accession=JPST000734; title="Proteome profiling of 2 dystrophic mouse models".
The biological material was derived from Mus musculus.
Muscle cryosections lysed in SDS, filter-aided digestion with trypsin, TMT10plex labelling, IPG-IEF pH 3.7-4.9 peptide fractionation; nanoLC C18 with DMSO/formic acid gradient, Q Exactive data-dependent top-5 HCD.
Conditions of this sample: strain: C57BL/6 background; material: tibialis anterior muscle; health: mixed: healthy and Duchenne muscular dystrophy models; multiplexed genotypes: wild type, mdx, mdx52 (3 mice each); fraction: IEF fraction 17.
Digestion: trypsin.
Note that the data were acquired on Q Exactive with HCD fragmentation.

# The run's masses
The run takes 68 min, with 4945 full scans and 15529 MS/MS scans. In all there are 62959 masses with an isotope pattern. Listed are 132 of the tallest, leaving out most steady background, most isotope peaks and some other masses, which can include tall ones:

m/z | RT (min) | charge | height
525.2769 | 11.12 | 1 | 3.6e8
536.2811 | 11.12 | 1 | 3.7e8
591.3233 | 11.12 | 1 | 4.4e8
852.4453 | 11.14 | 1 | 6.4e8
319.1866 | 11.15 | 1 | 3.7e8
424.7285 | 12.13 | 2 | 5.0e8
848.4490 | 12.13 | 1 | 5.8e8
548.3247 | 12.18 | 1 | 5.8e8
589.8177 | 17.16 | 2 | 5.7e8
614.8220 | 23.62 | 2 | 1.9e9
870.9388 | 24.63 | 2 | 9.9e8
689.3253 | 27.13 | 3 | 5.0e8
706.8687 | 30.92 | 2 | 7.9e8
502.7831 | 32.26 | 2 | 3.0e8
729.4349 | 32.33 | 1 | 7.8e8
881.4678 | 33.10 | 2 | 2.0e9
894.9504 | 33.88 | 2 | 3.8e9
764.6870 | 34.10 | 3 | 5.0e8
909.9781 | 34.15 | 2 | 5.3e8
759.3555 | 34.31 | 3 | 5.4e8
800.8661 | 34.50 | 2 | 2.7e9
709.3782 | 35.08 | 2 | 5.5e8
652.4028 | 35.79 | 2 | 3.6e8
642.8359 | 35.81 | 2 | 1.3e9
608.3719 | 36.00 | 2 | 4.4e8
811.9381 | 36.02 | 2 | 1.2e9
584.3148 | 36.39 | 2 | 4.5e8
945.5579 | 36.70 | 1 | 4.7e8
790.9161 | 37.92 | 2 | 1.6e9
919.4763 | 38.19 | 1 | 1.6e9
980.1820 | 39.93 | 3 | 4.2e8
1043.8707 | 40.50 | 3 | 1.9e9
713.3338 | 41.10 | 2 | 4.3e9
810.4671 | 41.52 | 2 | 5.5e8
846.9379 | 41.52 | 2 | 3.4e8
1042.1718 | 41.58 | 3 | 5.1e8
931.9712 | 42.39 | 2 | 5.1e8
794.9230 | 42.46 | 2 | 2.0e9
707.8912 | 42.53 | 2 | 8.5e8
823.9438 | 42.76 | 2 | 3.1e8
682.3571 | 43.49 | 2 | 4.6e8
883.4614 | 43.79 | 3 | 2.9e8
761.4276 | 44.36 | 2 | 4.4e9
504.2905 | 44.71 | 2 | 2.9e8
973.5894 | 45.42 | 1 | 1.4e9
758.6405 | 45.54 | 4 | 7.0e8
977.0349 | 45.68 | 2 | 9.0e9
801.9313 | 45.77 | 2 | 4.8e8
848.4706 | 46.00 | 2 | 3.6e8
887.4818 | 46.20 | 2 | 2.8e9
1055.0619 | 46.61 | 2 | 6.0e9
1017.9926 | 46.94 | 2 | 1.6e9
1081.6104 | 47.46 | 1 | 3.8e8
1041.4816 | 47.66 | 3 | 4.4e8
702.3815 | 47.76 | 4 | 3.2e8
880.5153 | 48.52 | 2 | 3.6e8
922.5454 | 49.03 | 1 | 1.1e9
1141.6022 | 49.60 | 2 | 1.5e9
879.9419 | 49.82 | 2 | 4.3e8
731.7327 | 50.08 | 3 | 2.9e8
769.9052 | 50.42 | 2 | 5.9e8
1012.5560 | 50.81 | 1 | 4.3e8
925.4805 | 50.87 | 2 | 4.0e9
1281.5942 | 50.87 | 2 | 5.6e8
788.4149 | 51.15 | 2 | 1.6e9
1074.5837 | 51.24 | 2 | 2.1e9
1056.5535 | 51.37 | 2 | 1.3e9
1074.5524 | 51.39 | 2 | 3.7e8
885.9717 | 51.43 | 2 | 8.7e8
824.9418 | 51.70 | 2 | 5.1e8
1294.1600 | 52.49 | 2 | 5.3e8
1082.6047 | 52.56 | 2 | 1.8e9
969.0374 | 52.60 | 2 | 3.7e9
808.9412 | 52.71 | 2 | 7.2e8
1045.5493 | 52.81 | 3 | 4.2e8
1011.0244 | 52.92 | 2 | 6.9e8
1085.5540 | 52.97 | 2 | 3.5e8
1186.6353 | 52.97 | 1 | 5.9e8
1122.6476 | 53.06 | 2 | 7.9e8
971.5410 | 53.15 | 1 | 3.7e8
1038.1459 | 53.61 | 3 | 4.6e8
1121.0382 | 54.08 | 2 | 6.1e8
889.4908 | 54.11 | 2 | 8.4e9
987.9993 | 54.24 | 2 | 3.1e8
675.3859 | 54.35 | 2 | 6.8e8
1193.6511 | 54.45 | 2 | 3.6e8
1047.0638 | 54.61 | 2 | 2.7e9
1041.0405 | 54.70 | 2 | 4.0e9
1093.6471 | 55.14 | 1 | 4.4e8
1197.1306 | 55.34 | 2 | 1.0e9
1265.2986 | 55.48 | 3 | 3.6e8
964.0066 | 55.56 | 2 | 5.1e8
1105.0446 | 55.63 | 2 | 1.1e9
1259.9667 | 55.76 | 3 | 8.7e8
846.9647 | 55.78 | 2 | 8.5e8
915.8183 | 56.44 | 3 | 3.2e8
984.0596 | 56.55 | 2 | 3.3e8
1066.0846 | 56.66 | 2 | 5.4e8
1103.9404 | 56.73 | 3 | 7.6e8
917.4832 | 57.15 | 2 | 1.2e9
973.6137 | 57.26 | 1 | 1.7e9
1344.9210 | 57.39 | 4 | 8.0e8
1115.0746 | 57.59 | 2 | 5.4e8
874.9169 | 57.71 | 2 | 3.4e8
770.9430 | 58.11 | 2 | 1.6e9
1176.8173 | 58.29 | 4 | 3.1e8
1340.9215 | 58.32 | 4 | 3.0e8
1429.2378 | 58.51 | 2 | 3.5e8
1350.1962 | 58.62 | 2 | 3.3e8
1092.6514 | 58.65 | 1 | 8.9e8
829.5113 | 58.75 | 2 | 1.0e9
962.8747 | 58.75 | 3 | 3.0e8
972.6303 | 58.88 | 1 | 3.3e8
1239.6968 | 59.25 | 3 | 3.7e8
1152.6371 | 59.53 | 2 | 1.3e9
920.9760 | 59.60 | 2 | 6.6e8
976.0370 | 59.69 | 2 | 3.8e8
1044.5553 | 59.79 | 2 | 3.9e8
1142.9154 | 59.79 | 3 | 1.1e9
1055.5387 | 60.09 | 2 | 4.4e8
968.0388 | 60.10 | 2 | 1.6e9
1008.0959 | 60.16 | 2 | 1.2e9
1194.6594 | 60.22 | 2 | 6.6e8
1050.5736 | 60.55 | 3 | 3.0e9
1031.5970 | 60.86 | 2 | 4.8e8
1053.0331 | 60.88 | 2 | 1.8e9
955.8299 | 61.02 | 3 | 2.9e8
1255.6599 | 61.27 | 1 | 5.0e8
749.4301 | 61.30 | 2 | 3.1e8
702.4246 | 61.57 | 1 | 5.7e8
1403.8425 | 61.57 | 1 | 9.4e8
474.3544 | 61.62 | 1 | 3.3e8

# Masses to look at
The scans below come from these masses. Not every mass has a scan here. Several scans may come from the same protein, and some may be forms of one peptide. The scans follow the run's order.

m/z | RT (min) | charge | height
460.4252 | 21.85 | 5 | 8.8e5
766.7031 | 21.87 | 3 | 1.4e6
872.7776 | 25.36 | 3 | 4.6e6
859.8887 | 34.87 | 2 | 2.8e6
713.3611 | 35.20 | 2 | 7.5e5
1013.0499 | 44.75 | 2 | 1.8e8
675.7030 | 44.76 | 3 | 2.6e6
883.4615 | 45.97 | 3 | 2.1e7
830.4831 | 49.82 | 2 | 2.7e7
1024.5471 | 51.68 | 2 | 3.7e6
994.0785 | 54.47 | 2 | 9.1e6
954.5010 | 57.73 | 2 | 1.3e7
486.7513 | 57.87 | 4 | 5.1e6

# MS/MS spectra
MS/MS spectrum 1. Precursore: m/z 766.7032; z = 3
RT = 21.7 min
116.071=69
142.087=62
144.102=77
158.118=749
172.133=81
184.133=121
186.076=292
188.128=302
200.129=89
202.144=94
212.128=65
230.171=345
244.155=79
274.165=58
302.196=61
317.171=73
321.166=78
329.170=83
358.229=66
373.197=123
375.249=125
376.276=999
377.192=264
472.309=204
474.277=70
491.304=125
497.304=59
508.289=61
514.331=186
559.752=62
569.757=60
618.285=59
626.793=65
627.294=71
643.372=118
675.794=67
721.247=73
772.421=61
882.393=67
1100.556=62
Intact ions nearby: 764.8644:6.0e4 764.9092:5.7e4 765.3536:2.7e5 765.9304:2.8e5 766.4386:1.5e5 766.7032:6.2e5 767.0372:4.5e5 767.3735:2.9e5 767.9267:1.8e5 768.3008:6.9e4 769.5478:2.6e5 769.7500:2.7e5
Possible identities:
#1 [TMT6plex]-QREEQAEPDGTEVADK[TMT6plex] plus a calcium ion in place of two protons (+37.947 Da), site not determined - 90%
Protein: Myosin-4 (Myh4, Q5SX39) (or a close relative)
Labelled peaks: 376.276 -> y1; 230.171 -> cleaved tag; 514.331 -> b2; 491.304 -> y2; 643.372 -> b3; 474.277 -> y2-NH3; 675.794 -> b9(2+); 358.229 -> b1; 569.757 -> b7(2+); 618.285 -> b8(2+); 497.304 -> b2-NH3

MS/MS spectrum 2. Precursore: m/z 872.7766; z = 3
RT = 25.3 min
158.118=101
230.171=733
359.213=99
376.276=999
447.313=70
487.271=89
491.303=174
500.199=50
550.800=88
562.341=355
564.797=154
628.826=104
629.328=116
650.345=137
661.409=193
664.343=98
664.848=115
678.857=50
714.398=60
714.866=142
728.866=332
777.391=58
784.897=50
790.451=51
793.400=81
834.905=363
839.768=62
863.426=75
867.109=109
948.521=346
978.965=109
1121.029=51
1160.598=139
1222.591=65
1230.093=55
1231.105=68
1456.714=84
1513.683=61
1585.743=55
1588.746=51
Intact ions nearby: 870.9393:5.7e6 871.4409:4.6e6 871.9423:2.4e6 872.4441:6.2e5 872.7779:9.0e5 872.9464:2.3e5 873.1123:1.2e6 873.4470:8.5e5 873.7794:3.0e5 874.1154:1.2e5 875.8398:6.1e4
Compared with scan 1, this peptide measures about 318.22 Da heavier. The peaks in common include scan 1's y1 and y2. Shifted by that mass, divided by the ion's charge: that scan's b7(2+) to 728.866 (b9(2+) here), b8(2+) to 777.391 (b10(2+) here), b9(2+) to 834.905 (b11(2+) here).
Possible identities:
#1 [TMT6plex]-QK[Succinyl]QREEQAEPDGTEVADK[TMT6plex] - 85%
Protein: Myosin-4 (Myh4, Q5SX39) (or a close relative)
Labelled peaks: 376.276 -> y1; 230.171 -> cleaved tag; 834.905 -> b11(2+); 562.341 -> y3; 948.521 -> y7; 728.866 -> b9(2+); 661.409 -> y4; 491.303 -> y2; 564.797 -> b6(2+); 1160.598 -> y9; 629.328 -> b7(2+)+i; 664.848 -> b8(2+)+i; 867.109 -> precursor-NH3(3+); 628.826 -> b7(2+); 664.343 -> b8(2+); 1456.714 -> b9; 714.398 -> b3; 777.391 -> b10(2+); 790.451 -> y5; 1121.029 -> b17(2+); 500.199 -> int PDGTE

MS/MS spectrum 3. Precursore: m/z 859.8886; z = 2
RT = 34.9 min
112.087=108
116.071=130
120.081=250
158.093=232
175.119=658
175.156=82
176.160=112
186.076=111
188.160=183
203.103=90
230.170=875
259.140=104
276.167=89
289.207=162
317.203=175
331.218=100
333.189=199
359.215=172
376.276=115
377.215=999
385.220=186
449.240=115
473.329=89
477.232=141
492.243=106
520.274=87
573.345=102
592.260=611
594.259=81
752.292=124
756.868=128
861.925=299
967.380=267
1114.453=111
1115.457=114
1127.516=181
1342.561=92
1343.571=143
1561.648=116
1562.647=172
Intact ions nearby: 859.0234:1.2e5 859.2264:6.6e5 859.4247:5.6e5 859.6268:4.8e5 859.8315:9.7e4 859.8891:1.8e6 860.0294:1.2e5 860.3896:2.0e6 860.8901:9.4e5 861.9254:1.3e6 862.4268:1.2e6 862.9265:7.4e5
Possible identities:
#1 [TMT6plex]-SC[Carbamidomethyl]DC[Carbamidomethyl]SQFLDTTR - 99%
Protein: E3 ubiquitin-protein ligase RNF213 (Rnf213, E9Q555)
Labelled peaks: 377.215 -> y3; 230.170 -> cleaved tag; 175.119 -> y1; 592.260 -> b3; 967.380 -> b6; 120.081 -> imm(F); 158.093 -> y1-NH3; 1127.516 -> y9; 317.203 -> b1; 289.207 -> a1; 1343.571 -> b9+i; 477.232 -> b2; 752.292 -> b4; 449.240 -> a2; 1115.457 -> b7+i; 1114.453 -> b7; 112.087 -> imm(R-NH3); 492.243 -> y4; 259.140 -> y2-NH3; 1342.561 -> b9; 203.103 -> int TT; 276.167 -> y2

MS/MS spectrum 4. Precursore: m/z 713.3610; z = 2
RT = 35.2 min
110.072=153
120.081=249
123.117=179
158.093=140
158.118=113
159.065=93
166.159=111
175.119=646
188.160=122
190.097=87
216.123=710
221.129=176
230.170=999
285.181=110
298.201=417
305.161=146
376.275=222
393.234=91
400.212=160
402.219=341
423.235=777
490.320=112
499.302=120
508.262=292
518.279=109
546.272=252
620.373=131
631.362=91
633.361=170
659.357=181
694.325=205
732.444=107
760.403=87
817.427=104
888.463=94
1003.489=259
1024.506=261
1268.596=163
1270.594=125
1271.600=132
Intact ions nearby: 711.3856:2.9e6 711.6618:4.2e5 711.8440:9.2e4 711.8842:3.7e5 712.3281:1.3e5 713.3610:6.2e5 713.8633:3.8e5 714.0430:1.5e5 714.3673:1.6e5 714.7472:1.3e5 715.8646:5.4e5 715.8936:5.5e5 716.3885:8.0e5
Possible identities:
#1 [TMT6plex]-GDGSLTGADTFR - 99%
Protein: ATP-dependent 6-phosphofructokinase, muscle type (Pfkm, P47857)
Labelled peaks: 230.170 -> cleaved tag; 423.235 -> y3; 175.119 -> y1; 402.219 -> b2; 1024.506 -> y10; 1003.489 -> b9; 546.272 -> b4; 120.081 -> imm(F); 659.357 -> b5; 305.161 -> y2-NH3; 158.093 -> y1-NH3; 518.279 -> a4; 817.427 -> b7; 888.463 -> b8; 631.362 -> a5; 760.403 -> b6

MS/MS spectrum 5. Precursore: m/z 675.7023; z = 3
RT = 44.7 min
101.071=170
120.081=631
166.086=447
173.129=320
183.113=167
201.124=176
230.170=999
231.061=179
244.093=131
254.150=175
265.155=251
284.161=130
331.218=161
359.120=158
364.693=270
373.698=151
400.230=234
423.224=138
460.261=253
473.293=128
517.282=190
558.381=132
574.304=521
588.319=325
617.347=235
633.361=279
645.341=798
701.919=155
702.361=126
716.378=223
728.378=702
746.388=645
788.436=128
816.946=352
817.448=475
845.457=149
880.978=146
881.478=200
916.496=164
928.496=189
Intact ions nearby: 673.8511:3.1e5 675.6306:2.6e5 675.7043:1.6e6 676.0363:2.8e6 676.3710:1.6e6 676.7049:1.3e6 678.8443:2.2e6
Possible identities:
#1 [TMT6plex]-TEGGATVTVK[TMT6plex]DDQVF - 99%
Protein: Myosin-4 (Myh4, Q5SX39)
Labelled peaks: 230.170 -> cleaved tag; 645.341 -> b5; 728.378 -> b6-H2O; 746.388 -> b6; 120.081 -> imm(F); 574.304 -> b4; 817.448 -> b12(2+)+i; 166.086 -> y1; 816.946 -> b12(2+); 588.319 -> int K[TMT6plex]DD; 173.129 -> int TV-CO; 460.261 -> b2; 265.155 -> y2; 617.347 -> a5; 716.378 -> int K[TMT6plex]DDQ; 881.478 -> b13(2+)+i; 517.282 -> b3; 928.496 -> b8-H2O; 231.061 -> int DD; 201.124 -> int TV; 101.071 -> imm(Q); 183.113 -> int TV-H2O; 331.218 -> b1; 359.120 -> int DDQ; 701.919 -> b10(2+); 845.457 -> b7; 880.978 -> b13(2+); 558.381 -> int TVK[TMT6plex]; 244.093 -> int DQ; 473.293 -> int K[TMT6plex]D

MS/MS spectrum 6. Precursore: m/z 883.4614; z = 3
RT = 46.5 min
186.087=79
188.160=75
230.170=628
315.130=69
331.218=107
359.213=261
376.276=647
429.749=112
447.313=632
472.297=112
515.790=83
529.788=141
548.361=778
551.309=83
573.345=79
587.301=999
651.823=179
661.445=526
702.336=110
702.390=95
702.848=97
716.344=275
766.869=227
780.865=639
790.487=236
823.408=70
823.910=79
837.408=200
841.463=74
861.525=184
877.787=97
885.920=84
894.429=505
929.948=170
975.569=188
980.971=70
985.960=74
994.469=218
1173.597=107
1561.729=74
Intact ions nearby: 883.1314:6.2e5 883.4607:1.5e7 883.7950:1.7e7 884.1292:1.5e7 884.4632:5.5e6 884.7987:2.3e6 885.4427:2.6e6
Possible identities:
#1 [TMT6plex]-ELTERAEDEEEINAELTAK[TMT6plex] - 99%
Protein: Myosin-4 (Myh4, Q5SX39)
Labelled peaks: 587.301 -> b8(2+); 548.361 -> y3; 376.276 -> y1; 780.865 -> b11(2+); 447.313 -> y2; 230.170 -> cleaved tag; 661.445 -> y4; 894.429 -> b13(2+); 716.344 -> b10(2+); 359.213 -> b1; 790.487 -> y5; 994.469 -> b15(2+); 837.408 -> b12(2+); 975.569 -> y7; 861.525 -> y6; 651.823 -> b9(2+); 929.948 -> b14(2+); 529.788 -> b7(2+); 472.297 -> b2; 429.749 -> b5(2+); 1173.597 -> b8; 331.218 -> a1; 877.787 -> precursor-NH3(3+); 702.390 -> b4; 885.920 -> b13-NH3(2+); 186.087 -> int NA; 573.345 -> b3; 985.960 -> b15-NH3(2+); 841.463 -> b5-NH3; 315.130 -> int NAE

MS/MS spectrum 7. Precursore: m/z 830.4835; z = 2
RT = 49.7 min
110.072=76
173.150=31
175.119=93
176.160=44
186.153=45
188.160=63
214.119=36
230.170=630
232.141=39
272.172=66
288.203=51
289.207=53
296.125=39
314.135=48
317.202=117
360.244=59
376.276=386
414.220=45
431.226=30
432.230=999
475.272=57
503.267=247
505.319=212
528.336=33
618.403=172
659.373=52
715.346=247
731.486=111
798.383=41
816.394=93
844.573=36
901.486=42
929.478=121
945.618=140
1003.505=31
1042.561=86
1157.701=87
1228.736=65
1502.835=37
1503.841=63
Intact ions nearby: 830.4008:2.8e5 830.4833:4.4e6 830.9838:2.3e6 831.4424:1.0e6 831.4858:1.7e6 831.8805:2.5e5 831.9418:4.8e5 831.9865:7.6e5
Possible identities:
#1 [TMT6plex]-SDAPDTLLLEK[TMT6plex] - 99%
Protein: Geranylgeranyl transferase type-2 subunit beta (Rabggtb, P53612)
Labelled peaks: 432.230 -> b2; 230.170 -> cleaved tag; 376.276 -> y1; 715.346 -> b5; 503.267 -> b3; 505.319 -> y2; 618.403 -> y3; 945.618 -> y6; 929.478 -> b7; 317.202 -> b1; 731.486 -> y4; 816.394 -> b6; 1157.701 -> y8; 1042.561 -> b8; 1228.736 -> y9; 475.272 -> a3; 289.207 -> a1; 314.135 -> int PDT; 414.220 -> b2-H2O; 901.486 -> a7; 798.383 -> b6-H2O; 296.125 -> int PDT-H2O; 844.573 -> y5

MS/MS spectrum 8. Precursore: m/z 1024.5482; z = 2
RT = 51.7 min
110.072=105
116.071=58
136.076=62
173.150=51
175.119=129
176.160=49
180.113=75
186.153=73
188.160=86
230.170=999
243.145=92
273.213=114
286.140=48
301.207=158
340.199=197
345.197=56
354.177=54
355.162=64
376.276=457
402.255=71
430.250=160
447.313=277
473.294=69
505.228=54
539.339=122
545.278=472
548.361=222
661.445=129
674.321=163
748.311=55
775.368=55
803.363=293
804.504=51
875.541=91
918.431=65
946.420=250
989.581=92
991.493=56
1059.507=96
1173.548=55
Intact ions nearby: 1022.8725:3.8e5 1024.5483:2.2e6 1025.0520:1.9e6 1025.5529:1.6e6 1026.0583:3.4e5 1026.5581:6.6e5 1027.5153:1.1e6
Compared with scan 6, the neutral mass is about 600.28 Da lighter. Shared peaks include that scan's y1, y2, y3 and y4.
Possible identities:
#1 [TMT6plex]-AEDEEE[Methyl]INAE[Methyl]LTAK[TMT6plex] - 90%
Protein: Myosin-4 (Myh4, Q5SX39) (or a close relative)
Labelled peaks: 230.170 -> cleaved tag; 545.278 -> b3; 376.276 -> y1; 803.363 -> b5; 447.313 -> y2; 946.420 -> b6; 548.361 -> y3; 674.321 -> b4; 430.250 -> b2; 301.207 -> b1; 661.445 -> y4; 273.213 -> a1; 1059.507 -> b7; 989.581 -> y7; 875.541 -> y6; 402.255 -> a2; 918.431 -> a6; 1173.548 -> b8; 775.368 -> a5; 804.504 -> y5

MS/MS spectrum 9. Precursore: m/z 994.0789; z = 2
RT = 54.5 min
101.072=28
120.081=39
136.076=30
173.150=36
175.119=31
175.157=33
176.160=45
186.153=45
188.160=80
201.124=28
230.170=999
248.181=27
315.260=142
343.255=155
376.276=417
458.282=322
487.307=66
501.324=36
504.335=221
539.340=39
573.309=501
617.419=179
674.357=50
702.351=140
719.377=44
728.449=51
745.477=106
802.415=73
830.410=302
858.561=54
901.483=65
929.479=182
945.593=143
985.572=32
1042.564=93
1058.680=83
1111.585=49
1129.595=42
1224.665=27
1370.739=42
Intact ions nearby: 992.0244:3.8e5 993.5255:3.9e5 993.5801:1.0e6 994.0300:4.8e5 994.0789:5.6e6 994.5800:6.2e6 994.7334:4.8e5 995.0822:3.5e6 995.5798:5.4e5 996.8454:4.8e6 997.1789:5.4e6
Possible identities:
#1 [TMT6plex]-IDDEQVLSLQLQK[TMT6plex] - 99%
Protein: a variant or close relative of Myosin-4 (Myh4, Q5SX39)
Labelled peaks: 230.170 -> cleaved tag; 573.309 -> b3; 376.276 -> y1; 458.282 -> b2; 830.410 -> b5; 504.335 -> y2; 929.479 -> b6; 617.419 -> y3; 343.255 -> b1; 945.593 -> y6; 315.260 -> a1; 702.351 -> b4; 745.477 -> y4; 1042.564 -> b7; 1058.680 -> y7; 802.415 -> a5; 487.307 -> y2-NH3; 901.483 -> a6; 858.561 -> y5; 728.449 -> y4-NH3; 674.357 -> a4; 1111.585 -> b8-H2O; 1370.739 -> b10; 1129.595 -> b8; 985.572 -> precursor-NH3(2+); 201.124 -> int LS; 101.072 -> imm(Q); 1224.665 -> b9-H2O

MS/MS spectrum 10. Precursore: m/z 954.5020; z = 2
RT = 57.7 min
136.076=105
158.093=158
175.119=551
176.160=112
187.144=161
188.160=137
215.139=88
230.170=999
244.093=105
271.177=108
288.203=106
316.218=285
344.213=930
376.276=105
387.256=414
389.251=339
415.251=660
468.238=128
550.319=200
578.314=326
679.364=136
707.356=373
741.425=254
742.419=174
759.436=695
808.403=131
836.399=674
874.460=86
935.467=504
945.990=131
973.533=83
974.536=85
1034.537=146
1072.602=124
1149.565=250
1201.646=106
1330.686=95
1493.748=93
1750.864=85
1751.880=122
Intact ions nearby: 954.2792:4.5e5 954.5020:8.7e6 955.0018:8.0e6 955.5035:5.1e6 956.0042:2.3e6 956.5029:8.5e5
Possible identities:
#1 [TMT6plex]-NAYEEVVDQLETLR - 99%
Protein: a variant or close relative of Myosin-4 (Myh4, Q5SX39)
Labelled peaks: 230.170 -> cleaved tag; 344.213 -> b1; 759.436 -> y6; 836.399 -> b5; 415.251 -> b2; 175.119 -> y1; 935.467 -> b6; 387.256 -> a2; 707.356 -> b4; 389.251 -> y3; 578.314 -> b3; 316.218 -> a1; 741.425 -> y6-H2O; 1149.565 -> b8; 550.319 -> a3; 187.144 -> int TL-CO; 158.093 -> y1-NH3; 1034.537 -> b7; 679.364 -> a4; 945.990 -> precursor-NH3(2+); 808.403 -> a5; 1072.602 -> y9; 271.177 -> y2-NH3; 288.203 -> y2; 1201.646 -> y10; 136.076 -> imm(Y); 244.093 -> int DQ; 1330.686 -> y11; 1493.748 -> y12; 215.139 -> int TL; 874.460 -> y7; 974.536 -> y8+i; 973.533 -> y8

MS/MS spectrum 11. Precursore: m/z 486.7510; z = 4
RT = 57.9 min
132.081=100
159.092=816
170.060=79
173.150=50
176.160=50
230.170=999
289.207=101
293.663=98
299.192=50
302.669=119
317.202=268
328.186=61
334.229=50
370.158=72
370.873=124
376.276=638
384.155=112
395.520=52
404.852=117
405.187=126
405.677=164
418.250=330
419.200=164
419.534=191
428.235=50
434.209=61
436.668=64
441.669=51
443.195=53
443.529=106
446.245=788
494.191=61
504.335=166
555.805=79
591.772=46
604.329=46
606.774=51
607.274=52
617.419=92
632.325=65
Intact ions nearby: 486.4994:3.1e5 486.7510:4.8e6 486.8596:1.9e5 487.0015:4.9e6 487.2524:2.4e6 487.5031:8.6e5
Possible identities:
#1 [TMT6plex]-SEWSDLLNDLQK[TMT6plex], carrying a calcium ion in place of two protons (+37.947 Da) at an undetermined site - 90%
Protein: ATP-dependent 6-phosphofructokinase, muscle type (Pfkm, P47857)
Labelled peaks: 230.170 -> cleaved tag; 159.092 -> imm(W); 446.245 -> b2; 376.276 -> y1; 418.250 -> a2; 317.202 -> b1; 504.335 -> y2; 289.207 -> a1; 617.419 -> y3; 555.805 -> y7(2+); 632.325 -> b3; 494.191 -> int LLND[Cation:Ca]; 434.209 -> y5-NH3(2+); 428.235 -> b2-H2O; 604.329 -> a3

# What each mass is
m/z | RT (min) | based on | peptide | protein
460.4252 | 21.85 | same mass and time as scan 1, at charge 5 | [TMT6plex]-QREEQAEPDGTEVADK[TMT6plex], carrying a calcium ion in place of two protons (+37.947 Da) at an undetermined site | Myh4 (or a close relative)
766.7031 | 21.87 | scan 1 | [TMT6plex]-QREEQAEPDGTEVADK[TMT6plex] with a calcium ion in place of two protons (+37.947 Da) (unlocalised) | Myh4 (or a close relative)
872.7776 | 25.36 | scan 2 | [TMT6plex]-QK[Succinyl]QREEQAEPDGTEVADK[TMT6plex] | Myh4 (or a close relative)
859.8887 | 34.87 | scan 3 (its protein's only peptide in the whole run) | [TMT6plex]-SC[Carbamidomethyl]DC[Carbamidomethyl]SQFLDTTR | Rnf213 (rests on one peptide)
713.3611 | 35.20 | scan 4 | [TMT6plex]-GDGSLTGADTFR | Pfkm
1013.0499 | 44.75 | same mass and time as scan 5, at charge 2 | [TMT6plex]-TEGGATVTVK[TMT6plex]DDQVF | Myh4
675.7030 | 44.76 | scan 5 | [TMT6plex]-TEGGATVTVK[TMT6plex]DDQVF | Myh4
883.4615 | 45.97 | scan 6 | [TMT6plex]-ELTERAEDEEEINAELTAK[TMT6plex] | Myh4
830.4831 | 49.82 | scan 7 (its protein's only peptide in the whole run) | [TMT6plex]-SDAPDTLLLEK[TMT6plex] | Rabggtb (rests on one peptide)
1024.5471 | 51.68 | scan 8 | [TMT6plex]-AEDEEE[Methyl]INAE[Methyl]LTAK[TMT6plex] | Myh4 (or a close relative)
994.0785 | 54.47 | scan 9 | [TMT6plex]-IDDEQVLSLQLQK[TMT6plex] | a variant or close relative of Myh4
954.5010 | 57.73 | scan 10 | [TMT6plex]-NAYEEVVDQLETLR | a variant or close relative of Myh4
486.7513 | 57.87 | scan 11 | [TMT6plex]-SEWSDLLNDLQK[TMT6plex] with a calcium ion in place of two protons (+37.947 Da) (unlocalised) | Pfkm

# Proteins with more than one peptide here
- Scans 1, 2, 5, 6, 8, 9 and 10: 7 peptides of Myosin-4 (Myh4, Q5SX39) or of its close relatives.
- Scans 4 and 11: 2 peptides of ATP-dependent 6-phosphofructokinase, muscle type (Pfkm, P47857). These scans cover residues 118-141 of its 780 residues.